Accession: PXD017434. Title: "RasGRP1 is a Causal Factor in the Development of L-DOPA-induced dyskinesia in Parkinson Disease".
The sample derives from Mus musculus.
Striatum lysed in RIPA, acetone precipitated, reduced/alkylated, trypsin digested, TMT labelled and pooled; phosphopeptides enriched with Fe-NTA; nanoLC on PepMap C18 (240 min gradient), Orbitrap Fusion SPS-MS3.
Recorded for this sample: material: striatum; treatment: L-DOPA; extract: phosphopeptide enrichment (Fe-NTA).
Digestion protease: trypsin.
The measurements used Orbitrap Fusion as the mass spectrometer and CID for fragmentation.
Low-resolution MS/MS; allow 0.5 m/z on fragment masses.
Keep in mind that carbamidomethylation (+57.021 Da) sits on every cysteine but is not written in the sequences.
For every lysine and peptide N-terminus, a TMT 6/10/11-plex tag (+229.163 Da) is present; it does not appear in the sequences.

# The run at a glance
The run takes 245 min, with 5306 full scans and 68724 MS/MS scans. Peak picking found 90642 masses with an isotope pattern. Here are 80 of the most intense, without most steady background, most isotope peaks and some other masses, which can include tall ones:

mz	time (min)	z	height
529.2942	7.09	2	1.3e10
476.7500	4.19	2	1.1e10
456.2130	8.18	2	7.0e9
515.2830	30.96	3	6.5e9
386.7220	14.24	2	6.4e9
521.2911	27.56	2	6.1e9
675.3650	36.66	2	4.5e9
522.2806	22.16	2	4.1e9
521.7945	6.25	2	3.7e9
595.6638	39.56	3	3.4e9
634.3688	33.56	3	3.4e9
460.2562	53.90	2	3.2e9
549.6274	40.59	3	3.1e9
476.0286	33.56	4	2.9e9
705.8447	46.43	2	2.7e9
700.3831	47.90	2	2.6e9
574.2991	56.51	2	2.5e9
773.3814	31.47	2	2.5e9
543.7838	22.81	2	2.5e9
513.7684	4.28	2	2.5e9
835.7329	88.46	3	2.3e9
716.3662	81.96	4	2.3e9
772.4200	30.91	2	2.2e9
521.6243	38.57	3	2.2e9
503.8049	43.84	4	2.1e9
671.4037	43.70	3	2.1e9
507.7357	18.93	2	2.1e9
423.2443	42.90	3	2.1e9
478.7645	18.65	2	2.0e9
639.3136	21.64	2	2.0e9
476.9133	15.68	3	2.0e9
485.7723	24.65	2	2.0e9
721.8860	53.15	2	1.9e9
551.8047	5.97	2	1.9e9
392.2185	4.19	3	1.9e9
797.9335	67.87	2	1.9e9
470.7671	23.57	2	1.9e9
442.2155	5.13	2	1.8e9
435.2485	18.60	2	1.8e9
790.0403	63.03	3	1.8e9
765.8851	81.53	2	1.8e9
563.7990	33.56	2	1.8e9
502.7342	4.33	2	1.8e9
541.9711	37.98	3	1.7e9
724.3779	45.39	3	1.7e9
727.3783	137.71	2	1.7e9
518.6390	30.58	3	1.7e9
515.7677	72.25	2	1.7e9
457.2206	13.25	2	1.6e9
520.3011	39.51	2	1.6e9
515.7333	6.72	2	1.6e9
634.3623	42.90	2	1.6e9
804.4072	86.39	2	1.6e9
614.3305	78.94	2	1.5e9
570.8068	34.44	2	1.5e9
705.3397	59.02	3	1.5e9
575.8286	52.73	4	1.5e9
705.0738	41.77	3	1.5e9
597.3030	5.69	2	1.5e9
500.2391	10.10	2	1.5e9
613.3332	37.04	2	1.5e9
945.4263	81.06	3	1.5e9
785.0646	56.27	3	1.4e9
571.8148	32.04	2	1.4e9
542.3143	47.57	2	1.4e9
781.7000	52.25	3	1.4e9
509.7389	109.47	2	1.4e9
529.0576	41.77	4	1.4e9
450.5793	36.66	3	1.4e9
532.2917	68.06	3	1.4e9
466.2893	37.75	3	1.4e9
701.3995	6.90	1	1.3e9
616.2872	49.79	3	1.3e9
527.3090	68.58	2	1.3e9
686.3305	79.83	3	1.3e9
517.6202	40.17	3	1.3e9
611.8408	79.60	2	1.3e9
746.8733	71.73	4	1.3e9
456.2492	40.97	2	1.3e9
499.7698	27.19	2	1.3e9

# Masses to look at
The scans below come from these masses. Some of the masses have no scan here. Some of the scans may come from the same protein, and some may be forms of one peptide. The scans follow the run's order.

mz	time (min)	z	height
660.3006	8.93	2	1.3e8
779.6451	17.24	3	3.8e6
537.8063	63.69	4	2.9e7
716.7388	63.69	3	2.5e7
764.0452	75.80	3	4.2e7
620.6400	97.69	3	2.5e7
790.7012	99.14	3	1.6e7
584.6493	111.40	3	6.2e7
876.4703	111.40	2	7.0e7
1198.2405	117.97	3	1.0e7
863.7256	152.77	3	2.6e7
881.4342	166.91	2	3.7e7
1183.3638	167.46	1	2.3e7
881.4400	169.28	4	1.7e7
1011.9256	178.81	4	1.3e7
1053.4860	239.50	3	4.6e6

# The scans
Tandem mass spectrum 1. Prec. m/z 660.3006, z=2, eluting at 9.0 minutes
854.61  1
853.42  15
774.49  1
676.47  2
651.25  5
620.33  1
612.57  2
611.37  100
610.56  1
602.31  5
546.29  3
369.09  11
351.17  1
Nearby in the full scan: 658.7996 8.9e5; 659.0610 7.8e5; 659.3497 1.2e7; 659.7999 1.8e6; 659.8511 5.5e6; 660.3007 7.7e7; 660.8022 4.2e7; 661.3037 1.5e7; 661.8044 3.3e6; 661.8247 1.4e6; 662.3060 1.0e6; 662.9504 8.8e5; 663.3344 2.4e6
First choice: SGGDTHS(ph)PPR
How sure: 0.55
Next best: SGGDT(ph)HSPPR - 0.05; other - 0.40
The doubt is over which residue is modified.
Protein: SLIT-ROBO Rho GTPase-activating protein 3 (Srgap3, Q812A2), if the peptide is right
Explained peaks for the leading candidate:
854.61  1 [b7-H3PO4 isotope]
853.42  15 [b7-H3PO4]
774.49  1 [unassigned]
676.47  2 [y6-H3PO4]
651.25  5 [precursor-H2O²⁺]
620.33  1 [unassigned]
612.57  2 [unassigned]
611.37  100 [precursor-H3PO4²⁺]
610.56  1 [unassigned]
602.31  5 [unassigned]
546.29  3 [b4]
369.09  11 [y3]
351.17  1 [unassigned]

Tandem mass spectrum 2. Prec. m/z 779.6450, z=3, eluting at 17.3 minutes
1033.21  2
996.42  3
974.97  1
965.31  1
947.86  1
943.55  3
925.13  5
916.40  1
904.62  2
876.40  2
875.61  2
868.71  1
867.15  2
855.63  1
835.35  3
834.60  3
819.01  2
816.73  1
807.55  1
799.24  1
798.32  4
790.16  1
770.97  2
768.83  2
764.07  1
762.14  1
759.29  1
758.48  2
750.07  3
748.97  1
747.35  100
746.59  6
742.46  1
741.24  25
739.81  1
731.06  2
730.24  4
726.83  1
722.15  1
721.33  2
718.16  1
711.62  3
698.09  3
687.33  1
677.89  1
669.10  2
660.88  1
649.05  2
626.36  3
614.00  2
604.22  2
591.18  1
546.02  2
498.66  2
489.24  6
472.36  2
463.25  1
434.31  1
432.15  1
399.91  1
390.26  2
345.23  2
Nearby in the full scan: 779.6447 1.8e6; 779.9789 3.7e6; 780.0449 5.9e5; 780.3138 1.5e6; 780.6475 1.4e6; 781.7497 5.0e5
First choice: DSGHGDS(ph)EQGDSDHDVTNR
How sure: 0.90
Protein: MKIAA1400 protein (Pcdh10, Q80TE2)
Explained peaks:
1033.21  2 [unassigned]
996.42  3 [b8-H3PO4]
974.97  1 [unassigned]
965.31  1 [unassigned]
947.86  1 [unassigned]
943.55  3 [y8]
925.13  5 [unassigned]
916.40  1 [unassigned]
904.62  2 [unassigned]
876.40  2 [unassigned]
875.61  2 [unassigned]
868.71  1 [unassigned]
867.15  2 [unassigned]
855.63  1 [unassigned]
835.35  3 [unassigned]
834.60  3 [unassigned]
819.01  2 [unassigned]
816.73  1 [unassigned]
807.55  1 [unassigned]
799.24  1 [b6 isotope]
798.32  4 [b6]
790.16  1 [unassigned]
770.97  2 [unassigned]
768.83  2 [unassigned]
764.07  1 [unassigned]
762.14  1 [unassigned]
759.29  1 [unassigned]
758.48  2 [unassigned]
750.07  3 [b13-H3PO4²⁺]
748.97  1 [unassigned]
747.35  100 [precursor-H3PO4³⁺]
746.59  6 [unassigned]
742.46  1 [unassigned]
741.24  25 [y6 or b12²⁺]
739.81  1 [unassigned]
731.06  2 [unassigned]
730.24  4 [unassigned]
726.83  1 [unassigned]
722.15  1 [unassigned]
721.33  2 [unassigned]
718.16  1 [unassigned]
711.62  3 [unassigned]
698.09  3 [unassigned]
687.33  1 [unassigned]
677.89  1 [unassigned]
669.10  2 [unassigned]
660.88  1 [unassigned]
649.05  2 [b11-H3PO4²⁺]
626.36  3 [b4]
614.00  2 [unassigned]
604.22  2 [y5]
591.18  1 [unassigned]
546.02  2 [unassigned]
498.66  2 [unassigned]
489.24  6 [unassigned]
472.36  2 [unassigned]
463.25  1 [unassigned]
434.31  1 [unassigned]
432.15  1 [unassigned]
399.91  1 [unassigned]
390.26  2 [unassigned]
345.23  2 [unassigned]

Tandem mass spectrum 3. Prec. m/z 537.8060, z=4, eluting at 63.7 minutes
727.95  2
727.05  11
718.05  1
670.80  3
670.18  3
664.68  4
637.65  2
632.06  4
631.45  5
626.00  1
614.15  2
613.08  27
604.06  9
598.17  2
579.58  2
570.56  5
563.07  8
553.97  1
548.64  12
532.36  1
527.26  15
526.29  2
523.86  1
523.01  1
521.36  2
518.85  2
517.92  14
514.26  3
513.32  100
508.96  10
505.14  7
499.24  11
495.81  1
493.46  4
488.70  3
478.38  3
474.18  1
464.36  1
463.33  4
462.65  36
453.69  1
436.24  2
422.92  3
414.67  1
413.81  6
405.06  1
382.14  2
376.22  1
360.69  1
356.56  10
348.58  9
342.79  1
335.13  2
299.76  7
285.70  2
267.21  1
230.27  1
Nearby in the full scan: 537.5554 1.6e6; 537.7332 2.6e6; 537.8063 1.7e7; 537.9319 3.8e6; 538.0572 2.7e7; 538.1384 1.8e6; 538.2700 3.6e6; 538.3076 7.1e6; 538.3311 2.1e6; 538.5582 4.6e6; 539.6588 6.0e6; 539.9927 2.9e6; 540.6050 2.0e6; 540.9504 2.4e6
First choice: ERT(ph)LDEAPKPPK
How sure: 0.99
Protein: Misshapen-like kinase 1 (Mink1, Q9JM52)
Explained peaks:
727.95  2 [unassigned]
727.05  11 [y9²⁺]
718.05  1 [unassigned]
670.80  3 [unassigned]
670.18  3 [unassigned]
664.68  4 [unassigned]
637.65  2 [unassigned]
632.06  4 [unassigned]
631.45  5 [unassigned]
626.00  1 [unassigned]
614.15  2 [unassigned]
613.08  27 [y7²⁺]
604.06  9 [y7-H2O²⁺]
598.17  2 [unassigned]
579.58  2 [unassigned]
570.56  5 [y3]
563.07  8 [b7²⁺]
553.97  1 [unassigned]
548.64  12 [y6²⁺]
532.36  1 [unassigned]
527.26  15 [b6²⁺ or b9³⁺]
526.29  2 [unassigned]
523.86  1 [unassigned]
523.01  1 [unassigned]
521.36  2 [unassigned]
518.85  2 [unassigned]
517.92  14 [unassigned]
514.26  3 [unassigned]
513.32  100 [precursor-H3PO4⁴⁺]
508.96  10 [unassigned]
505.14  7 [unassigned]
499.24  11 [unassigned]
495.81  1 [unassigned]
493.46  4 [unassigned]
488.70  3 [unassigned]
478.38  3 [b6-H3PO4²⁺]
474.18  1 [unassigned]
464.36  1 [unassigned]
463.33  4 [unassigned]
462.65  36 [b5²⁺]
453.69  1 [unassigned]
436.24  2 [unassigned]
422.92  3 [unassigned]
414.67  1 [unassigned]
413.81  6 [b5-H3PO4²⁺]
405.06  1 [unassigned]
382.14  2 [unassigned]
376.22  1 [unassigned]
360.69  1 [unassigned]
356.56  10 [b4-H3PO4²⁺]
348.58  9 [b3²⁺]
342.79  1 [unassigned]
335.13  2 [unassigned]
299.76  7 [b3-H3PO4²⁺]
285.70  2 [y3²⁺]
267.21  1 [unassigned]
230.27  1 [unassigned]

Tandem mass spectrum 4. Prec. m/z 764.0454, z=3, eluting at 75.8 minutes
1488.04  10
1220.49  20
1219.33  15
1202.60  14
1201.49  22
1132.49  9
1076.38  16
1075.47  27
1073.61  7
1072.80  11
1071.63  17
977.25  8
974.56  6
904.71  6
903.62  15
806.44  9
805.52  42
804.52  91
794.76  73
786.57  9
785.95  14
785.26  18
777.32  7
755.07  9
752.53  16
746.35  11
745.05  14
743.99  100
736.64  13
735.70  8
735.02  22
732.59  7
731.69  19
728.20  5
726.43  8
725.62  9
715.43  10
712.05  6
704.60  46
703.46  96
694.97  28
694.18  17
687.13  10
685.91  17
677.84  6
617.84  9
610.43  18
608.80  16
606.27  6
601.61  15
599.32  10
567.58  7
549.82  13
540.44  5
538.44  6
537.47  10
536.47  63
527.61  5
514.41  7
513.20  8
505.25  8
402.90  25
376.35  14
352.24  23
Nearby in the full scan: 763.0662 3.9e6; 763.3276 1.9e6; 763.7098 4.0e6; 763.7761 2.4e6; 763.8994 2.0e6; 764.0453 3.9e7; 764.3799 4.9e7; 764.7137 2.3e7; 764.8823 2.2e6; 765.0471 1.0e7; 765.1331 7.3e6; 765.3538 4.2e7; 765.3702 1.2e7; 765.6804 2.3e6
First choice: SSSSSSS(ph)GVGSPAVTPTEK
How sure: 0.35
Next best: SSS(ph)SSSSGVGSPAVTPTEK - 0.15; SS(ph)SSSSSGVGSPAVTPTEK - 0.10; SSSSSS(ph)SGVGSPAVTPTEK - 0.10; other - 0.30
The doubt is over which residue is modified.
Protein: SLIT-ROBO Rho GTPase-activating protein 3 (Srgap3, Q812A2), if the peptide is right
Explained peaks for the leading candidate:
1488.04  10 [unassigned]
1220.49  20 [unassigned]
1219.33  15 [unassigned]
1202.60  14 [b11-H2O isotope]
1201.49  22 [b11-H2O]
1132.49  9 [b10]
1076.38  16 [b9 isotope]
1075.47  27 [b9]
1073.61  7 [unassigned]
1072.80  11 [y8 isotope]
1071.63  17 [y8]
977.25  8 [unassigned]
974.56  6 [y7]
904.71  6 [y6 isotope]
903.62  15 [y6]
806.44  9 [unassigned]
805.52  42 [y5 isotope]
804.52  91 [y5]
794.76  73 [b15²⁺]
786.57  9 [y5-H2O]
785.95  14 [unassigned]
785.26  18 [unassigned]
777.32  7 [unassigned]
755.07  9 [unassigned]
752.53  16 [b6]
746.35  11 [unassigned]
745.05  14 [unassigned]
743.99  100 [b14²⁺]
736.64  13 [unassigned]
735.70  8 [unassigned]
735.02  22 [b14-H2O²⁺]
732.59  7 [unassigned]
731.69  19 [precursor-H3PO4³⁺]
728.20  5 [unassigned]
726.43  8 [unassigned]
725.62  9 [unassigned]
715.43  10 [unassigned]
712.05  6 [unassigned]
704.60  46 [y4 isotope]
703.46  96 [y4]
694.97  28 [unassigned]
694.18  17 [unassigned]
687.13  10 [unassigned]
685.91  17 [unassigned]
677.84  6 [unassigned]
617.84  9 [unassigned]
610.43  18 [b11²⁺]
608.80  16 [y10²⁺]
606.27  6 [y3]
601.61  15 [unassigned]
599.32  10 [unassigned]
567.58  7 [unassigned]
549.82  13 [unassigned]
540.44  5 [unassigned]
538.44  6 [unassigned]
537.47  10 [unassigned]
536.47  63 [y8²⁺]
527.61  5 [unassigned]
514.41  7 [unassigned]
513.20  8 [unassigned]
505.25  8 [y2]
402.90  25 [y5²⁺]
376.35  14 [y1]
352.24  23 [y4²⁺]

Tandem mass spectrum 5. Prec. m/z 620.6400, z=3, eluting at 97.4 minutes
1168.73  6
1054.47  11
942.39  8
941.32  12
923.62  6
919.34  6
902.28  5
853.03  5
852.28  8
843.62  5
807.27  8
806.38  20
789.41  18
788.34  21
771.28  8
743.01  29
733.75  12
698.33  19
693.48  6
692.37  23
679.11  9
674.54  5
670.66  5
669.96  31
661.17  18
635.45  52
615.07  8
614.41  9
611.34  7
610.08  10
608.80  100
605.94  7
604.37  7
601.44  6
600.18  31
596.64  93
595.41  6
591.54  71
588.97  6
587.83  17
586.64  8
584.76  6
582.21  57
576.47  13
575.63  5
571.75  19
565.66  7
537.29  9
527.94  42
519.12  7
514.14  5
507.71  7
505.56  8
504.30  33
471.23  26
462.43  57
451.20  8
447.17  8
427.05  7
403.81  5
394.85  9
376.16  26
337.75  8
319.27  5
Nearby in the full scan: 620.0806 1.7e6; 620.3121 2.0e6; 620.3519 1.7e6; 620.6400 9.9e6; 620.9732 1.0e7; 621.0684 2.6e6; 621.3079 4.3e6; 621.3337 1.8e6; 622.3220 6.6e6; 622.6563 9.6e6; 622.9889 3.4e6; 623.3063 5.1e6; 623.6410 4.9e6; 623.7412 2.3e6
First choice: TS(ph)SIATALNTSGAGGSR
How sure: 0.40
Next best: TSS(ph)IATALNTSGAGGSR - 0.35; TSSIAT(ph)ALNTSGAGGSR - 0.15; T(ph)SSIATALNTSGAGGSR - 0.10
The doubt is over which residue is modified.
Protein: Misshapen-like kinase 1 (Mink1, Q9JM52)
Explained peaks for the leading candidate:
1168.73  6 [unassigned]
1054.47  11 [b8]
942.39  8 [b7 isotope]
941.32  12 [b7]
923.62  6 [unassigned]
919.34  6 [y10]
902.28  5 [unassigned]
853.03  5 [unassigned]
852.28  8 [unassigned]
843.62  5 [unassigned]
807.27  8 [y9 isotope]
806.38  20 [y9]
789.41  18 [unassigned]
788.34  21 [y9-H2O]
771.28  8 [b14²⁺]
743.01  29 [b13²⁺]
733.75  12 [unassigned]
698.33  19 [b4]
693.48  6 [y8 isotope]
692.37  23 [y8]
679.11  9 [b11²⁺]
674.54  5 [unassigned]
670.66  5 [unassigned]
669.96  31 [b11-H2O²⁺]
661.17  18 [unassigned]
635.45  52 [b10²⁺]
615.07  8 [unassigned]
614.41  9 [unassigned]
611.34  7 [unassigned]
610.08  10 [unassigned]
608.80  100 [unassigned]
605.94  7 [unassigned]
604.37  7 [unassigned]
601.44  6 [unassigned]
600.18  31 [unassigned]
596.64  93 [unassigned]
595.41  6 [unassigned]
591.54  71 [unassigned]
588.97  6 [unassigned]
587.83  17 [unassigned]
586.64  8 [unassigned]
584.76  6 [b9²⁺]
582.21  57 [y13²⁺]
576.47  13 [unassigned]
575.63  5 [unassigned]
571.75  19 [unassigned]
565.66  7 [unassigned]
537.29  9 [y12-H2O²⁺]
527.94  42 [b8²⁺]
519.12  7 [unassigned]
514.14  5 [unassigned]
507.71  7 [unassigned]
505.56  8 [unassigned]
504.30  33 [y6]
471.23  26 [b7²⁺]
462.43  57 [unassigned]
451.20  8 [unassigned]
447.17  8 [y5]
427.05  7 [unassigned]
403.81  5 [y9²⁺]
394.85  9 [y9-H2O²⁺]
376.16  26 [y4]
337.75  8 [unassigned]
319.27  5 [y3]

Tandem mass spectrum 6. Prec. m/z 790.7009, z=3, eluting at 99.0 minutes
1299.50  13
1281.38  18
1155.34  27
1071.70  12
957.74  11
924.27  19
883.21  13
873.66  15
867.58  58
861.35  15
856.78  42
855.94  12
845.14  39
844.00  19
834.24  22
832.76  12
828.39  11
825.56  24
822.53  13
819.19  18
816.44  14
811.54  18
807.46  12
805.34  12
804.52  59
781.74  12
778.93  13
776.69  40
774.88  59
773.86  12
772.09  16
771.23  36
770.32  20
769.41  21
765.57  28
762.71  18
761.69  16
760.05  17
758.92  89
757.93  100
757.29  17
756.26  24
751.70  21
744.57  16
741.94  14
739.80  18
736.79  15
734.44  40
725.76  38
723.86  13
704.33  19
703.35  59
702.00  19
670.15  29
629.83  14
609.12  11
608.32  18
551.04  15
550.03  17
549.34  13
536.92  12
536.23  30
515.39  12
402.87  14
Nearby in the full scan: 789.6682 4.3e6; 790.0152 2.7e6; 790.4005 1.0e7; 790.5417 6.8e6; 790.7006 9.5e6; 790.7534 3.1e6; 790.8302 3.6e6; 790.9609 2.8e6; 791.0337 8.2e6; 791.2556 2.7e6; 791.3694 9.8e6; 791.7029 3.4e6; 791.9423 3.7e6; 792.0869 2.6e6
First choice: SS(ph)S(ph)SSSSGVGSPAVTPTEK
How sure: 0.10
Next best: SS(ph)SSSSS(ph)GVGSPAVTPTEK - 0.05; SS(ph)SS(ph)SSSGVGSPAVTPTEK - 0.05; SSSS(ph)SSS(ph)GVGSPAVTPTEK - 0.05; other - 0.75
The doubt is over which residue is modified.
Protein: SLIT-ROBO Rho GTPase-activating protein 3 (Srgap3, Q812A2), if the peptide is right
Explained peaks for the leading candidate:
1299.50  13 [b11]
1281.38  18 [unassigned]
1155.34  27 [b9]
1071.70  12 [y8]
957.74  11 [unassigned]
924.27  19 [unassigned]
883.21  13 [b16²⁺]
873.66  15 [unassigned]
867.58  58 [unassigned]
861.35  15 [unassigned]
856.78  42 [unassigned]
855.94  12 [unassigned]
845.14  39 [unassigned]
844.00  19 [unassigned]
834.24  22 [b15²⁺ or b16-H3PO4²⁺]
832.76  12 [unassigned]
828.39  11 [unassigned]
825.56  24 [unassigned]
822.53  13 [unassigned]
819.19  18 [unassigned]
816.44  14 [unassigned]
811.54  18 [unassigned]
807.46  12 [unassigned]
805.34  12 [y5 isotope]
804.52  59 [y5]
781.74  12 [unassigned]
778.93  13 [unassigned]
776.69  40 [unassigned]
774.88  59 [b14-H2O²⁺]
773.86  12 [y14²⁺]
772.09  16 [unassigned]
771.23  36 [unassigned]
770.32  20 [unassigned]
769.41  21 [unassigned]
765.57  28 [unassigned]
762.71  18 [unassigned]
761.69  16 [unassigned]
760.05  17 [unassigned]
758.92  89 [unassigned]
757.93  100 [precursor-H3PO4³⁺]
757.29  17 [unassigned]
756.26  24 [unassigned]
751.70  21 [unassigned]
744.57  16 [unassigned]
741.94  14 [unassigned]
739.80  18 [unassigned]
736.79  15 [unassigned]
734.44  40 [b13²⁺]
725.76  38 [unassigned]
723.86  13 [unassigned]
704.33  19 [y4 isotope]
703.35  59 [y4]
702.00  19 [unassigned]
670.15  29 [unassigned]
629.83  14 [unassigned]
609.12  11 [unassigned]
608.32  18 [y10²⁺]
551.04  15 [unassigned]
550.03  17 [unassigned]
549.34  13 [unassigned]
536.92  12 [unassigned]
536.23  30 [unassigned]
515.39  12 [unassigned]
402.87  14 [y5²⁺]

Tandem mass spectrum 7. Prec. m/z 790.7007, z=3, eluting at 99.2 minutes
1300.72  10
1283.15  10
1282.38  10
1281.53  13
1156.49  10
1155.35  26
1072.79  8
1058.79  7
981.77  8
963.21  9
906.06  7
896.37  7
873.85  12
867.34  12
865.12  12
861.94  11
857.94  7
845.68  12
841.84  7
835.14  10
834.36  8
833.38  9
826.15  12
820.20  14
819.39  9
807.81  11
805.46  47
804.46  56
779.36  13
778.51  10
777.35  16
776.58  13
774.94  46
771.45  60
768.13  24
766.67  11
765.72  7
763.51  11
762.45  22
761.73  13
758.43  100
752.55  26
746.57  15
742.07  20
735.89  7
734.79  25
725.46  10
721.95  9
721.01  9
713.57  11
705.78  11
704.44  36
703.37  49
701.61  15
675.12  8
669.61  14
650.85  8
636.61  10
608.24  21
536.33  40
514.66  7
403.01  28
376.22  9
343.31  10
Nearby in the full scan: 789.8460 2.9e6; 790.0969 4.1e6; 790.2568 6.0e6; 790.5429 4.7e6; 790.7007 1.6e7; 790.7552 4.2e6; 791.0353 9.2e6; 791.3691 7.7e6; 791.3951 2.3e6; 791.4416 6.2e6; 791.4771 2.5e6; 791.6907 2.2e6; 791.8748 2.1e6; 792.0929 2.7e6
First choice: SSSS(ph)SS(ph)SGVGSPAVTPTEK
How sure: 0.05
Next best: SS(ph)SSS(ph)SSGVGSPAVTPTEK - 0.05; SSS(ph)SS(ph)SSGVGSPAVTPTEK - 0.05; SS(ph)SSSS(ph)SGVGSPAVTPTEK - 0.05; other - 0.80
The doubt is over which residue is modified.
Protein: SLIT-ROBO Rho GTPase-activating protein 3 (Srgap3, Q812A2), if the peptide is right
Explained peaks for the leading candidate:
1300.72  10 [unassigned]
1283.15  10 [unassigned]
1282.38  10 [unassigned]
1281.53  13 [unassigned]
1156.49  10 [b9 isotope]
1155.35  26 [b9]
1072.79  8 [unassigned]
1058.79  7 [unassigned]
981.77  8 [unassigned]
963.21  9 [unassigned]
906.06  7 [unassigned]
896.37  7 [unassigned]
873.85  12 [b16-H2O²⁺]
867.34  12 [unassigned]
865.12  12 [unassigned]
861.94  11 [unassigned]
857.94  7 [unassigned]
845.68  12 [unassigned]
841.84  7 [unassigned]
835.14  10 [unassigned]
834.36  8 [unassigned]
833.38  9 [unassigned]
826.15  12 [unassigned]
820.20  14 [unassigned]
819.39  9 [unassigned]
807.81  11 [unassigned]
805.46  47 [unassigned]
804.46  56 [y5]
779.36  13 [unassigned]
778.51  10 [unassigned]
777.35  16 [unassigned]
776.58  13 [unassigned]
774.94  46 [b14-H2O²⁺]
771.45  60 [unassigned]
768.13  24 [unassigned]
766.67  11 [unassigned]
765.72  7 [unassigned]
763.51  11 [unassigned]
762.45  22 [unassigned]
761.73  13 [unassigned]
758.43  100 [precursor-H3PO4³⁺]
752.55  26 [unassigned]
746.57  15 [unassigned]
742.07  20 [unassigned]
735.89  7 [unassigned]
734.79  25 [unassigned]
725.46  10 [b13-H2O²⁺]
721.95  9 [unassigned]
721.01  9 [unassigned]
713.57  11 [unassigned]
705.78  11 [unassigned]
704.44  36 [unassigned]
703.37  49 [y4]
701.61  15 [unassigned]
675.12  8 [unassigned]
669.61  14 [unassigned]
650.85  8 [unassigned]
636.61  10 [unassigned]
608.24  21 [y10²⁺]
536.33  40 [y8²⁺]
514.66  7 [unassigned]
403.01  28 [unassigned]
376.22  9 [y1]
343.31  10 [unassigned]

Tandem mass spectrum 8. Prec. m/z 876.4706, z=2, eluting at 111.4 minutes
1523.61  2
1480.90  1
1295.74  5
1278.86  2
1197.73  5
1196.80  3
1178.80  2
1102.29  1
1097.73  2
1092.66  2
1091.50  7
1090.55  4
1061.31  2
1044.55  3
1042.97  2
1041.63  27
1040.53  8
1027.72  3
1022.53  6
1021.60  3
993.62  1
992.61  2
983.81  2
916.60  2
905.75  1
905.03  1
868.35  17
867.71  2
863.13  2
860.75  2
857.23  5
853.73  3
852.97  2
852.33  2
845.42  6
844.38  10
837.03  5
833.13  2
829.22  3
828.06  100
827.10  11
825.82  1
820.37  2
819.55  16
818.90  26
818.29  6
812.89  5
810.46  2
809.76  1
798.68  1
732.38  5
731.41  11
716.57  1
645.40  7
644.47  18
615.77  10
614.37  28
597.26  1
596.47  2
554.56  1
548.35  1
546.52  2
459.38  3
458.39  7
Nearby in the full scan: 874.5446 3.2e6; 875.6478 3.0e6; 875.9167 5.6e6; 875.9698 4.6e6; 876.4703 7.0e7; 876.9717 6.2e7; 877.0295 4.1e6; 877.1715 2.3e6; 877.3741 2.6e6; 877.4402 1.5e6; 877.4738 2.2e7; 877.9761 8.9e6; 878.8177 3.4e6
First choice: LDSS(ph)PVLSPGNK
How sure: 0.85
Next best: LDS(ph)SPVLSPGNK - 0.10
The doubt is over which residue is modified.
Protein: Misshapen-like kinase 1 (Mink1, Q9JM52)
Explained peaks for the leading candidate:
1523.61  2 [unassigned]
1480.90  1 [unassigned]
1295.74  5 [unassigned]
1278.86  2 [b11-H3PO4]
1197.73  5 [unassigned]
1196.80  3 [y10-H3PO4]
1178.80  2 [unassigned]
1102.29  1 [unassigned]
1097.73  2 [unassigned]
1092.66  2 [unassigned]
1091.50  7 [unassigned]
1090.55  4 [b8-H2O]
1061.31  2 [unassigned]
1044.55  3 [unassigned]
1042.97  2 [unassigned]
1041.63  27 [unassigned]
1040.53  8 [y8]
1027.72  3 [unassigned]
1022.53  6 [y8-H2O]
1021.60  3 [b7]
993.62  1 [unassigned]
992.61  2 [unassigned]
983.81  2 [unassigned]
916.60  2 [unassigned]
905.75  1 [unassigned]
905.03  1 [unassigned]
868.35  17 [precursor-NH3²⁺]
867.71  2 [unassigned]
863.13  2 [unassigned]
860.75  2 [unassigned]
857.23  5 [unassigned]
853.73  3 [unassigned]
852.97  2 [unassigned]
852.33  2 [unassigned]
845.42  6 [y6 isotope]
844.38  10 [y6]
837.03  5 [unassigned]
833.13  2 [unassigned]
829.22  3 [unassigned]
828.06  100 [unassigned]
827.10  11 [unassigned]
825.82  1 [unassigned]
820.37  2 [unassigned]
819.55  16 [unassigned]
818.90  26 [unassigned]
818.29  6 [unassigned]
812.89  5 [unassigned]
810.46  2 [b6-H3PO4]
809.76  1 [unassigned]
798.68  1 [unassigned]
732.38  5 [y5 isotope]
731.41  11 [y5]
716.57  1 [unassigned]
645.40  7 [y4 isotope]
644.47  18 [y4]
615.77  10 [unassigned]
614.37  28 [b4-H3PO4]
597.26  1 [unassigned]
596.47  2 [unassigned]
554.56  1 [unassigned]
548.35  1 [unassigned]
546.52  2 [unassigned]
459.38  3 [unassigned]
458.39  7 [b2]

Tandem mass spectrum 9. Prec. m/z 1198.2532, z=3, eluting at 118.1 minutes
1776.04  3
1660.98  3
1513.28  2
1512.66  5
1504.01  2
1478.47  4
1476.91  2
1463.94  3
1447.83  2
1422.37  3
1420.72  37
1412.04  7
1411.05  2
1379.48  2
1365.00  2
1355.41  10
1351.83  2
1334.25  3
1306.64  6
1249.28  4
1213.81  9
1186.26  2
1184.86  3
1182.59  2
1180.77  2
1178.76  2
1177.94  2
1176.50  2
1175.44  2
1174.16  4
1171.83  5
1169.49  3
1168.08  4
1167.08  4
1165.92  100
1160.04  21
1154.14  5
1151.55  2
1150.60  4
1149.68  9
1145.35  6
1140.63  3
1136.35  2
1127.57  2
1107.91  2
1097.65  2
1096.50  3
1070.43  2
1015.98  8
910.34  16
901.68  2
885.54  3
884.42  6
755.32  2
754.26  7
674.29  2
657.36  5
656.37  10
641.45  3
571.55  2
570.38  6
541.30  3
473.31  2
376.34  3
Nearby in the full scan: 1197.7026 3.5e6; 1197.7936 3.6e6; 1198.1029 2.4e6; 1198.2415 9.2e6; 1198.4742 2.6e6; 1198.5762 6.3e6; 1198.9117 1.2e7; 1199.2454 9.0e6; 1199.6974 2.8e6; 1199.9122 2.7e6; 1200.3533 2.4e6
First choice: QNS(ph)DPTSEGPGPSPNPPSWVRPDNEAPPK
How sure: 0.40
Next best: QNSDPT(ph)SEGPGPSPNPPSWVRPDNEAPPK - 0.35; QNSDPTS(ph)EGPGPSPNPPSWVRPDNEAPPK - 0.15; other - 0.10
The doubt is over which residue is modified.
Protein: Misshapen-like kinase 1 (Mink1, Q9JM52)
Explained peaks for the leading candidate:
1776.04  3 [unassigned]
1660.98  3 [unassigned]
1513.28  2 [unassigned]
1512.66  5 [unassigned]
1504.01  2 [unassigned]
1478.47  4 [unassigned]
1476.91  2 [unassigned]
1463.94  3 [unassigned]
1447.83  2 [unassigned]
1422.37  3 [unassigned]
1420.72  37 [unassigned]
1412.04  7 [b24²⁺]
1411.05  2 [unassigned]
1379.48  2 [b11]
1365.00  2 [unassigned]
1355.41  10 [b23²⁺]
1351.83  2 [unassigned]
1334.25  3 [unassigned]
1306.64  6 [unassigned]
1249.28  4 [unassigned]
1213.81  9 [unassigned]
1186.26  2 [unassigned]
1184.86  3 [y20²⁺]
1182.59  2 [unassigned]
1180.77  2 [unassigned]
1178.76  2 [unassigned]
1177.94  2 [unassigned]
1176.50  2 [unassigned]
1175.44  2 [unassigned]
1174.16  4 [unassigned]
1171.83  5 [unassigned]
1169.49  3 [unassigned]
1168.08  4 [unassigned]
1167.08  4 [unassigned]
1165.92  100 [precursor-H3PO4³⁺]
1160.04  21 [unassigned]
1154.14  5 [unassigned]
1151.55  2 [unassigned]
1150.60  4 [unassigned]
1149.68  9 [unassigned]
1145.35  6 [unassigned]
1140.63  3 [unassigned]
1136.35  2 [y19²⁺]
1127.57  2 [unassigned]
1107.91  2 [unassigned]
1097.65  2 [y8 isotope]
1096.50  3 [y8]
1070.43  2 [b8-H3PO4]
1015.98  8 [unassigned]
910.34  16 [y14²⁺]
901.68  2 [unassigned]
885.54  3 [y6 isotope]
884.42  6 [y6]
755.32  2 [b4 isotope]
754.26  7 [b4]
674.29  2 [unassigned]
657.36  5 [b4-H3PO4 isotope]
656.37  10 [b4-H3PO4]
641.45  3 [y4]
571.55  2 [y3 isotope]
570.38  6 [y3]
541.30  3 [b3-H3PO4]
473.31  2 [unassigned]
376.34  3 [y1]

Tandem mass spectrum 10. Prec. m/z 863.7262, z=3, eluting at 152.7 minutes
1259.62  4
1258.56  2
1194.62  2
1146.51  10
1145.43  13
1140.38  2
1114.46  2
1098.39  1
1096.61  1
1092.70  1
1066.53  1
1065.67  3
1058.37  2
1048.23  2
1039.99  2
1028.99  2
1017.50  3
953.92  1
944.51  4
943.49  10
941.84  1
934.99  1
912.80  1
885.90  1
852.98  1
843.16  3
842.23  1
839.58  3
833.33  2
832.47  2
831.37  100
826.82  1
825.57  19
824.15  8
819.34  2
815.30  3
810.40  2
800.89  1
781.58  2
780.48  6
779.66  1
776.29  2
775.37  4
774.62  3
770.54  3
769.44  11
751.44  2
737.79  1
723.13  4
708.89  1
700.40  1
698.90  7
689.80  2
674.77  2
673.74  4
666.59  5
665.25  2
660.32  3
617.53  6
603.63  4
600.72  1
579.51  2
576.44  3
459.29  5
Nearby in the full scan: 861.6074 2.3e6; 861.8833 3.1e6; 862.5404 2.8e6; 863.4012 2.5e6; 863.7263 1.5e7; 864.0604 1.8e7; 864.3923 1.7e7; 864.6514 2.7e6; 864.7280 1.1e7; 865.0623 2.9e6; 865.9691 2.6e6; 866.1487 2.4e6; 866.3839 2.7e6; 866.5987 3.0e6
First choice: NDLQS(ph)PTEHISDYGFGGVMGR
How sure: 0.85
Next best: NDLQSPT(ph)EHISDYGFGGVMGR - 0.10
The doubt is over which residue is modified.
Protein: SLIT-ROBO Rho GTPase-activating protein 3 (Srgap3, Q812A2)
Explained peaks for the leading candidate:
1259.62  4 [unassigned]
1258.56  2 [y12]
1194.62  2 [unassigned]
1146.51  10 [y11 isotope]
1145.43  13 [y11]
1140.38  2 [unassigned]
1114.46  2 [unassigned]
1098.39  1 [unassigned]
1096.61  1 [unassigned]
1092.70  1 [unassigned]
1066.53  1 [unassigned]
1065.67  3 [unassigned]
1058.37  2 [unassigned]
1048.23  2 [unassigned]
1039.99  2 [unassigned]
1028.99  2 [unassigned]
1017.50  3 [unassigned]
953.92  1 [unassigned]
944.51  4 [y9 isotope]
943.49  10 [y9]
941.84  1 [unassigned]
934.99  1 [unassigned]
912.80  1 [unassigned]
885.90  1 [unassigned]
852.98  1 [unassigned]
843.16  3 [unassigned]
842.23  1 [unassigned]
839.58  3 [unassigned]
833.33  2 [unassigned]
832.47  2 [unassigned]
831.37  100 [precursor-H3PO4³⁺]
826.82  1 [unassigned]
825.57  19 [unassigned]
824.15  8 [b12²⁺]
819.34  2 [unassigned]
815.30  3 [unassigned]
810.40  2 [unassigned]
800.89  1 [unassigned]
781.58  2 [y8 isotope]
780.48  6 [y8]
779.66  1 [unassigned]
776.29  2 [unassigned]
775.37  4 [unassigned]
774.62  3 [unassigned]
770.54  3 [b5-H3PO4 isotope]
769.44  11 [b5-H3PO4]
751.44  2 [unassigned]
737.79  1 [unassigned]
723.13  4 [unassigned]
708.89  1 [unassigned]
700.40  1 [unassigned]
698.90  7 [unassigned]
689.80  2 [unassigned]
674.77  2 [unassigned]
673.74  4 [unassigned]
666.59  5 [b9²⁺]
665.25  2 [unassigned]
660.32  3 [unassigned]
617.53  6 [b9-H3PO4²⁺]
603.63  4 [unassigned]
600.72  1 [unassigned]
579.51  2 [unassigned]
576.44  3 [y6]
459.29  5 [b2]

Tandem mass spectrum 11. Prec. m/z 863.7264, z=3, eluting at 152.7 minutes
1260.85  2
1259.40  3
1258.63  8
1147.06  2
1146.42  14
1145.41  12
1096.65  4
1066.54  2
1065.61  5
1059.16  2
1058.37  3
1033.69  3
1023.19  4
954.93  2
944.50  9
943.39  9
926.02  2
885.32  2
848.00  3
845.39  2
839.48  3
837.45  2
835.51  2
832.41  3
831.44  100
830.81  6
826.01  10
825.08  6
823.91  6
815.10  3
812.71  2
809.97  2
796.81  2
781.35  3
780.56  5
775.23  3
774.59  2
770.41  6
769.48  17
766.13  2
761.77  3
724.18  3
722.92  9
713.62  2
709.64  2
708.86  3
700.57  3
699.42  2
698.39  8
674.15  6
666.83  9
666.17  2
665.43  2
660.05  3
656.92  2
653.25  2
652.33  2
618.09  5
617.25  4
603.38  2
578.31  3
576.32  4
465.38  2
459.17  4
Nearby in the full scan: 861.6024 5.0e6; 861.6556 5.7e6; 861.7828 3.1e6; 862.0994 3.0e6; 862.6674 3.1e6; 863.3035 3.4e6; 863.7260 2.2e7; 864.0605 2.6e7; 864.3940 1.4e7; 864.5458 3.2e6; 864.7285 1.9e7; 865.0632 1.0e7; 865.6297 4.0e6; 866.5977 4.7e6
The same precursor as scan 10 and at about the same time. The peaks in common include that scan's b2, b12²⁺, y6, y9, y11 and y12.
First choice: NDLQS(ph)PTEHISDYGFGGVMGR
How sure: 0.85
Next best: NDLQSPT(ph)EHISDYGFGGVMGR - 0.15
The doubt is over which residue is modified.
Protein: SLIT-ROBO Rho GTPase-activating protein 3 (Srgap3, Q812A2)
Explained peaks for the leading candidate:
1260.85  2 [unassigned]
1259.40  3 [unassigned]
1258.63  8 [y12]
1147.06  2 [unassigned]
1146.42  14 [unassigned]
1145.41  12 [y11]
1096.65  4 [unassigned]
1066.54  2 [unassigned]
1065.61  5 [unassigned]
1059.16  2 [unassigned]
1058.37  3 [y10]
1033.69  3 [unassigned]
1023.19  4 [unassigned]
954.93  2 [unassigned]
944.50  9 [unassigned]
943.39  9 [y9]
926.02  2 [unassigned]
885.32  2 [unassigned]
848.00  3 [unassigned]
845.39  2 [unassigned]
839.48  3 [unassigned]
837.45  2 [unassigned]
835.51  2 [unassigned]
832.41  3 [unassigned]
831.44  100 [precursor-H3PO4³⁺]
830.81  6 [unassigned]
826.01  10 [unassigned]
825.08  6 [unassigned]
823.91  6 [b12²⁺]
815.10  3 [unassigned]
812.71  2 [unassigned]
809.97  2 [unassigned]
796.81  2 [unassigned]
781.35  3 [unassigned]
780.56  5 [unassigned]
775.23  3 [unassigned]
774.59  2 [unassigned]
770.41  6 [b5-H3PO4 isotope]
769.48  17 [b5-H3PO4]
766.13  2 [unassigned]
761.77  3 [unassigned]
724.18  3 [unassigned]
722.92  9 [b10²⁺]
713.62  2 [unassigned]
709.64  2 [unassigned]
708.86  3 [unassigned]
700.57  3 [unassigned]
699.42  2 [unassigned]
698.39  8 [y13²⁺]
674.15  6 [unassigned]
666.83  9 [unassigned]
666.17  2 [unassigned]
665.43  2 [unassigned]
660.05  3 [unassigned]
656.92  2 [unassigned]
653.25  2 [unassigned]
652.33  2 [unassigned]
618.09  5 [unassigned]
617.25  4 [b9-H3PO4²⁺]
603.38  2 [unassigned]
578.31  3 [unassigned]
576.32  4 [y6]
465.38  2 [unassigned]
459.17  4 [b2]

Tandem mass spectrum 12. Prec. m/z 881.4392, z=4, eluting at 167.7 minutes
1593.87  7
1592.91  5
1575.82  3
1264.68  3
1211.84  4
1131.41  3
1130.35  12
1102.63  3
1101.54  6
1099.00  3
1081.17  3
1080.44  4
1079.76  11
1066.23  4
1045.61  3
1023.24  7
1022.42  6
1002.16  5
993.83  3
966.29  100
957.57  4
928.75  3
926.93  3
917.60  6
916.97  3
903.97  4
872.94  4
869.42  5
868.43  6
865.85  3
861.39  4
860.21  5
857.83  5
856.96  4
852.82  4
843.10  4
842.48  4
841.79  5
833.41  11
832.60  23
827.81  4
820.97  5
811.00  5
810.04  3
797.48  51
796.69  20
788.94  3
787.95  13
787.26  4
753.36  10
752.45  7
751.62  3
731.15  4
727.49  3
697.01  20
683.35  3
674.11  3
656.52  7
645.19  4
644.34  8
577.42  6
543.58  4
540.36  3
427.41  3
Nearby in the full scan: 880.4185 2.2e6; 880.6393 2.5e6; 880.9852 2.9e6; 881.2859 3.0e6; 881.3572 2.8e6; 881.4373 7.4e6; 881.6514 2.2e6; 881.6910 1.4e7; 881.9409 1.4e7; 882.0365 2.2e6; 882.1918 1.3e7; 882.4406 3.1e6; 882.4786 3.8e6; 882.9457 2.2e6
First choice: SLLLADSN(deam)GYTNLPDVVQPSHSPT(ph)ENSK
How sure: 0.90
Protein: Misshapen-like kinase 1 (Mink1, Q9JM52)
Explained peaks:
1593.87  7 [unassigned]
1592.91  5 [b13]
1575.82  3 [b13-NH3]
1264.68  3 [b10]
1211.84  4 [y19²⁺]
1131.41  3 [unassigned]
1130.35  12 [y18²⁺]
1102.63  3 [b9 isotope]
1101.54  6 [b9]
1099.00  3 [unassigned]
1081.17  3 [y18-H3PO4²⁺]
1080.44  4 [unassigned]
1079.76  11 [y17²⁺]
1066.23  4 [b18²⁺]
1045.61  3 [unassigned]
1023.24  7 [unassigned]
1022.42  6 [unassigned]
1002.16  5 [b17²⁺]
993.83  3 [unassigned]
966.29  100 [y15²⁺]
957.57  4 [unassigned]
928.75  3 [unassigned]
926.93  3 [unassigned]
917.60  6 [unassigned]
916.97  3 [unassigned]
903.97  4 [unassigned]
872.94  4 [unassigned]
869.42  5 [unassigned]
868.43  6 [unassigned]
865.85  3 [unassigned]
861.39  4 [unassigned]
860.21  5 [unassigned]
857.83  5 [unassigned]
856.96  4 [unassigned]
852.82  4 [unassigned]
843.10  4 [unassigned]
842.48  4 [b6]
841.79  5 [unassigned]
833.41  11 [unassigned]
832.60  23 [unassigned]
827.81  4 [unassigned]
820.97  5 [unassigned]
811.00  5 [unassigned]
810.04  3 [unassigned]
797.48  51 [unassigned]
796.69  20 [unassigned]
788.94  3 [unassigned]
787.95  13 [unassigned]
787.26  4 [unassigned]
753.36  10 [unassigned]
752.45  7 [unassigned]
751.62  3 [unassigned]
731.15  4 [unassigned]
727.49  3 [b5]
697.01  20 [y10²⁺]
683.35  3 [unassigned]
674.11  3 [unassigned]
656.52  7 [b4]
645.19  4 [unassigned]
644.34  8 [y15³⁺]
577.42  6 [y3]
543.58  4 [b3]
540.36  3 [unassigned]
427.41  3 [unassigned]

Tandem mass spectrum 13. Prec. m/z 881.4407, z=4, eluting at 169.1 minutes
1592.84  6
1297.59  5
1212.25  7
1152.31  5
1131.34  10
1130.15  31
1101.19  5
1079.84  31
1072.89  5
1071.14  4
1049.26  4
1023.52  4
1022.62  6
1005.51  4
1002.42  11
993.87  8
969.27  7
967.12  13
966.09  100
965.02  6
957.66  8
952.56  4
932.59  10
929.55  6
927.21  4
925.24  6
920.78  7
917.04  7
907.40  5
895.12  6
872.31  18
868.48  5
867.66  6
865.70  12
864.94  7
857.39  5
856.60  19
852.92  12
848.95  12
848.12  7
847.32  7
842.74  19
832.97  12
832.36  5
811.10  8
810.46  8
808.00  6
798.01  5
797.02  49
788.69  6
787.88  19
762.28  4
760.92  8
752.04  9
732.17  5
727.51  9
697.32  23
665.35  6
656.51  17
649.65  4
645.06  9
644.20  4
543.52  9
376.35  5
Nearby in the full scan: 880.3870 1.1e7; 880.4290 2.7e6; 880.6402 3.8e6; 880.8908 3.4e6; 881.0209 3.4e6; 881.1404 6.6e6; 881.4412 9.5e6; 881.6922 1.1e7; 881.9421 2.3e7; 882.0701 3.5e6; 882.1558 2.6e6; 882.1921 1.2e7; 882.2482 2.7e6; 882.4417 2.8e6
Same precursor as scan 12. A modification may sit on another residue here, which would move the fragments between the two sites. Shared peaks include that scan's b5, b6, b13, b17²⁺, y10²⁺, y15²⁺, y17²⁺ and y18²⁺.
First choice: SLLLADSN(deam)GYTNLPDVVQPSHSPTENS(ph)K
How sure: 0.80
Next best: SLLLADSNGYTN(deam)LPDVVQPSHSPTENS(ph)K - 0.05
Protein: Misshapen-like kinase 1 (Mink1, Q9JM52)
Explained peaks for the leading candidate:
1592.84  6 [b13]
1297.59  5 [unassigned]
1212.25  7 [unassigned]
1152.31  5 [unassigned]
1131.34  10 [unassigned]
1130.15  31 [y18²⁺]
1101.19  5 [unassigned]
1079.84  31 [y17²⁺]
1072.89  5 [unassigned]
1071.14  4 [unassigned]
1049.26  4 [unassigned]
1023.52  4 [unassigned]
1022.62  6 [y16²⁺]
1005.51  4 [unassigned]
1002.42  11 [b17²⁺]
993.87  8 [unassigned]
969.27  7 [unassigned]
967.12  13 [unassigned]
966.09  100 [y15²⁺]
965.02  6 [unassigned]
957.66  8 [unassigned]
952.56  4 [b16²⁺]
932.59  10 [unassigned]
929.55  6 [b7]
927.21  4 [unassigned]
925.24  6 [unassigned]
920.78  7 [unassigned]
917.04  7 [y15-H3PO4²⁺]
907.40  5 [unassigned]
895.12  6 [unassigned]
872.31  18 [unassigned]
868.48  5 [unassigned]
867.66  6 [unassigned]
865.70  12 [y21³⁺]
864.94  7 [unassigned]
857.39  5 [unassigned]
856.60  19 [unassigned]
852.92  12 [unassigned]
848.95  12 [unassigned]
848.12  7 [unassigned]
847.32  7 [unassigned]
842.74  19 [b6]
832.97  12 [y21-H3PO4³⁺]
832.36  5 [unassigned]
811.10  8 [unassigned]
810.46  8 [y12²⁺]
808.00  6 [unassigned]
798.01  5 [unassigned]
797.02  49 [b13²⁺]
788.69  6 [unassigned]
787.88  19 [unassigned]
762.28  4 [unassigned]
760.92  8 [unassigned]
752.04  9 [unassigned]
732.17  5 [unassigned]
727.51  9 [b5]
697.32  23 [y10²⁺]
665.35  6 [unassigned]
656.51  17 [b4]
649.65  4 [unassigned]
645.06  9 [unassigned]
644.20  4 [unassigned]
543.52  9 [b3 or y2]
376.35  5 [y1]

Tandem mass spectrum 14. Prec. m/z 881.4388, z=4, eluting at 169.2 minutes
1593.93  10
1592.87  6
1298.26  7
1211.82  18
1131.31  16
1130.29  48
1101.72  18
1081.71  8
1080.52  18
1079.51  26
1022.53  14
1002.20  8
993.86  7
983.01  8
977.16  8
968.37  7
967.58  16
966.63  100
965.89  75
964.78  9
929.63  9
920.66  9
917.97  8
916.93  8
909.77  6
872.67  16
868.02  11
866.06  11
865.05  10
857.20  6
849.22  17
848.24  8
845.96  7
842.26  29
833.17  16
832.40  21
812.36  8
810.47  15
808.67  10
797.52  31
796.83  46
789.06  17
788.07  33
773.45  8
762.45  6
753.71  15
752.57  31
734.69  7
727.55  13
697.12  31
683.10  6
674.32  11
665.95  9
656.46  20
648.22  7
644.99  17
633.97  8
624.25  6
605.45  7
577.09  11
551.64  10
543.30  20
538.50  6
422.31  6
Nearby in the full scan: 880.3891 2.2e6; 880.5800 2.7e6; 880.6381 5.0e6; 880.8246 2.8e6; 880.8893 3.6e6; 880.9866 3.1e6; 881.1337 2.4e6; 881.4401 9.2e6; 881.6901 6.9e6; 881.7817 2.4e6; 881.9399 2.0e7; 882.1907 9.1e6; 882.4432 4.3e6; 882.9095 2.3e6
Same precursor as scan 12. A modification may sit on another residue here, which would move the fragments between the two sites. The peaks in common include that scan's b9, b13, b17²⁺, y10²⁺, y15²⁺, y17²⁺, y18²⁺ and y19²⁺.
First choice: SLLLADSN(deam)GYTNLPDVVQPSHSPTENS(ph)K
How sure: 0.85
Next best: other - 0.15
Protein: Misshapen-like kinase 1 (Mink1, Q9JM52)
Explained peaks:
1593.93  10 [unassigned]
1592.87  6 [b13]
1298.26  7 [unassigned]
1211.82  18 [y19²⁺]
1131.31  16 [unassigned]
1130.29  48 [y18²⁺]
1101.72  18 [b9]
1081.71  8 [unassigned]
1080.52  18 [unassigned]
1079.51  26 [y17²⁺]
1022.53  14 [y16²⁺]
1002.20  8 [b17²⁺]
993.86  7 [unassigned]
983.01  8 [unassigned]
977.16  8 [unassigned]
968.37  7 [unassigned]
967.58  16 [unassigned]
966.63  100 [unassigned]
965.89  75 [y15²⁺]
964.78  9 [unassigned]
929.63  9 [b7]
920.66  9 [unassigned]
917.97  8 [unassigned]
916.93  8 [y15-H3PO4²⁺]
909.77  6 [unassigned]
872.67  16 [unassigned]
868.02  11 [unassigned]
866.06  11 [unassigned]
865.05  10 [unassigned]
857.20  6 [precursor-H3PO4⁴⁺]
849.22  17 [unassigned]
848.24  8 [unassigned]
845.96  7 [unassigned]
842.26  29 [unassigned]
833.17  16 [unassigned]
832.40  21 [unassigned]
812.36  8 [unassigned]
810.47  15 [y12²⁺]
808.67  10 [unassigned]
797.52  31 [unassigned]
796.83  46 [unassigned]
789.06  17 [unassigned]
788.07  33 [unassigned]
773.45  8 [unassigned]
762.45  6 [unassigned]
753.71  15 [unassigned]
752.57  31 [unassigned]
734.69  7 [unassigned]
727.55  13 [b5]
697.12  31 [y10²⁺]
683.10  6 [unassigned]
674.32  11 [unassigned]
665.95  9 [unassigned]
656.46  20 [b4]
648.22  7 [unassigned]
644.99  17 [unassigned]
633.97  8 [unassigned]
624.25  6 [unassigned]
605.45  7 [unassigned]
577.09  11 [unassigned]
551.64  10 [unassigned]
543.30  20 [y2 or b3]
538.50  6 [unassigned]
422.31  6 [unassigned]

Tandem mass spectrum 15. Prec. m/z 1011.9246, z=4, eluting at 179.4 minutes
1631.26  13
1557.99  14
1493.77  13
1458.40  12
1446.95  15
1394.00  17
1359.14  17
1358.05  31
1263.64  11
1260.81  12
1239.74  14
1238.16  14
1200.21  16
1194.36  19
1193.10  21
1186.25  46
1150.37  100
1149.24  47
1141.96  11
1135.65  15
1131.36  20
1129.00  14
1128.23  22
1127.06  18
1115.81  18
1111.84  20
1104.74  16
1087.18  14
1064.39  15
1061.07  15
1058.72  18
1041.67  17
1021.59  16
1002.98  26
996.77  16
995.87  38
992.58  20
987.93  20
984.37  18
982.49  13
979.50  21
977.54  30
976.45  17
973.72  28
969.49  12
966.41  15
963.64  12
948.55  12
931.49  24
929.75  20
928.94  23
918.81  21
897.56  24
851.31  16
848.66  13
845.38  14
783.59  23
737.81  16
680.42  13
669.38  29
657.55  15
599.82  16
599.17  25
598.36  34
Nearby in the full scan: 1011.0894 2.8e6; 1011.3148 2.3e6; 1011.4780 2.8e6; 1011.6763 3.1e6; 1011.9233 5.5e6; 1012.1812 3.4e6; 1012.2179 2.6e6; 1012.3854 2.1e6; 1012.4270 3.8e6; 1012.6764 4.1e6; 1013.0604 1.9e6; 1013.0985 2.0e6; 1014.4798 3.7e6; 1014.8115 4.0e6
First choice: unassigned

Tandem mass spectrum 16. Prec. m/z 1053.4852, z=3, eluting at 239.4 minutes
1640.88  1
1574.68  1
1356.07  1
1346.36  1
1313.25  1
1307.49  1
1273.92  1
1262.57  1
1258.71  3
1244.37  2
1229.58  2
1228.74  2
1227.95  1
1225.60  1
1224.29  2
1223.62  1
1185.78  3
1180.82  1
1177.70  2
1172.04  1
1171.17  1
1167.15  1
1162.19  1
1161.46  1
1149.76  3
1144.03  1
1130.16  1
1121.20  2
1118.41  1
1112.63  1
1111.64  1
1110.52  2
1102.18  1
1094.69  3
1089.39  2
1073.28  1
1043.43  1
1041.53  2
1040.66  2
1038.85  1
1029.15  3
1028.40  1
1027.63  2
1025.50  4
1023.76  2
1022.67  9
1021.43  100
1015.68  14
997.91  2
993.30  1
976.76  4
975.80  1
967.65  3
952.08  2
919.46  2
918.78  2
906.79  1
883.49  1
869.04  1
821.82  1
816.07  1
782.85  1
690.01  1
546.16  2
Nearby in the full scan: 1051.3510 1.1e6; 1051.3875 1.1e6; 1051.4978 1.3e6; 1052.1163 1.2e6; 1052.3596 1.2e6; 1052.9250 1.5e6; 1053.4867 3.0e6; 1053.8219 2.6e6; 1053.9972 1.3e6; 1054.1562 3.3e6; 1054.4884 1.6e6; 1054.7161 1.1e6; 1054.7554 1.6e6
First choice: SGSGWS(ph)SSRGPYESGSGHSSGLGHRESR isolated at M+1
How sure: 0.10
Next best: S(ph)GSGWSSSRGPYESGSGHSSGLGHRESR isolated at M+1 - 0.10; SGS(ph)GWSSSRGPYESGSGHSSGLGHRESR isolated at M+1 - 0.10; PFDPHDLWCEECNNAHSSVCPK isolated at M+1 - 0.05; other - 0.65
Protein: Hornerin (HRNR, Q86YZ3, Homo sapiens), a common contaminant, if the peptide is right
Explained peaks for the leading candidate:
1640.88  1 [unassigned]
1574.68  1 [unassigned]
1356.07  1 [unassigned]
1346.36  1 [unassigned]
1313.25  1 [unassigned]
1307.49  1 [unassigned]
1273.92  1 [unassigned]
1262.57  1 [unassigned]
1258.71  3 [b10]
1244.37  2 [unassigned]
1229.58  2 [unassigned]
1228.74  2 [unassigned]
1227.95  1 [unassigned]
1225.60  1 [unassigned]
1224.29  2 [unassigned]
1223.62  1 [unassigned]
1185.78  3 [unassigned]
1180.82  1 [unassigned]
1177.70  2 [unassigned]
1172.04  1 [unassigned]
1171.17  1 [unassigned]
1167.15  1 [unassigned]
1162.19  1 [unassigned]
1161.46  1 [unassigned]
1149.76  3 [unassigned]
1144.03  1 [unassigned]
1130.16  1 [unassigned]
1121.20  2 [unassigned]
1118.41  1 [unassigned]
1112.63  1 [unassigned]
1111.64  1 [unassigned]
1110.52  2 [unassigned]
1102.18  1 [unassigned]
1094.69  3 [unassigned]
1089.39  2 [unassigned]
1073.28  1 [unassigned]
1043.43  1 [unassigned]
1041.53  2 [unassigned]
1040.66  2 [unassigned]
1038.85  1 [unassigned]
1029.15  3 [unassigned]
1028.40  1 [unassigned]
1027.63  2 [unassigned]
1025.50  4 [unassigned]
1023.76  2 [unassigned]
1022.67  9 [unassigned]
1021.43  100 [unassigned]
1015.68  14 [unassigned]
997.91  2 [unassigned]
993.30  1 [unassigned]
976.76  4 [unassigned]
975.80  1 [unassigned]
967.65  3 [unassigned]
952.08  2 [unassigned]
919.46  2 [unassigned]
918.78  2 [unassigned]
906.79  1 [unassigned]
883.49  1 [unassigned]
869.04  1 [unassigned]
821.82  1 [unassigned]
816.07  1 [unassigned]
782.85  1 [unassigned]
690.01  1 [unassigned]
546.16  2 [unassigned]

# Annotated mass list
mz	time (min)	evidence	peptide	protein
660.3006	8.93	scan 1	SGGDTHS(ph)PPR (uncertain)	Srgap3, if the peptide is right
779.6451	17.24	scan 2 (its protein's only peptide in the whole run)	DSGHGDS(ph)EQGDSDHDVTNR	Pcdh10 (rests on one peptide)
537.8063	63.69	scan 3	ERT(ph)LDEAPKPPK	Mink1
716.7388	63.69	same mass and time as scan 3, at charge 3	ERT(ph)LDEAPKPPK	Mink1
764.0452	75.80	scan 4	SSSSSSS(ph)GVGSPAVTPTEK (only a guess)	Srgap3, if the peptide is right
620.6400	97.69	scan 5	TS(ph)SIATALNTSGAGGSR (site uncertain)	Mink1
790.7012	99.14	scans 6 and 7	SS(ph)S(ph)SSSSGVGSPAVTPTEK (only a guess)	Srgap3, if the peptide is right
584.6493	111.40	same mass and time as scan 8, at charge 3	LDSS(ph)PVLSPGNK (site uncertain)	Mink1
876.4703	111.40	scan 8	LDSS(ph)PVLSPGNK (site uncertain)	Mink1
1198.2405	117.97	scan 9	QNS(ph)DPTSEGPGPSPNPPSWVRPDNEAPPK (site uncertain)	Mink1
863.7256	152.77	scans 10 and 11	NDLQS(ph)PTEHISDYGFGGVMGR (site uncertain)	Srgap3
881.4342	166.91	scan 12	SLLLADSN(deam)GYTNLPDVVQPSHSPT(ph)ENSK	Mink1
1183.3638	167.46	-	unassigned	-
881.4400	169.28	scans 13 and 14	SLLLADSN(deam)GYTNLPDVVQPSHSPTENS(ph)K	Mink1
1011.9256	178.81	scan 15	unassigned	-
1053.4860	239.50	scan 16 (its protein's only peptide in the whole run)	SGSGWS(ph)SSRGPYESGSGHSSGLGHRESR isolated at M+1 (only a guess)	HRNR of Homo sapiens, a contaminant, if the peptide is right (rests on one peptide)

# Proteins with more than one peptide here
- Scans 3, 5, 8, 9, 12, 13 and 14: 5 peptides of Misshapen-like kinase 1 (Mink1, Q9JM52). These scans cover residues 642-670, 675-691, 743-754, 783-794 and 873-900 of its 1308 residues.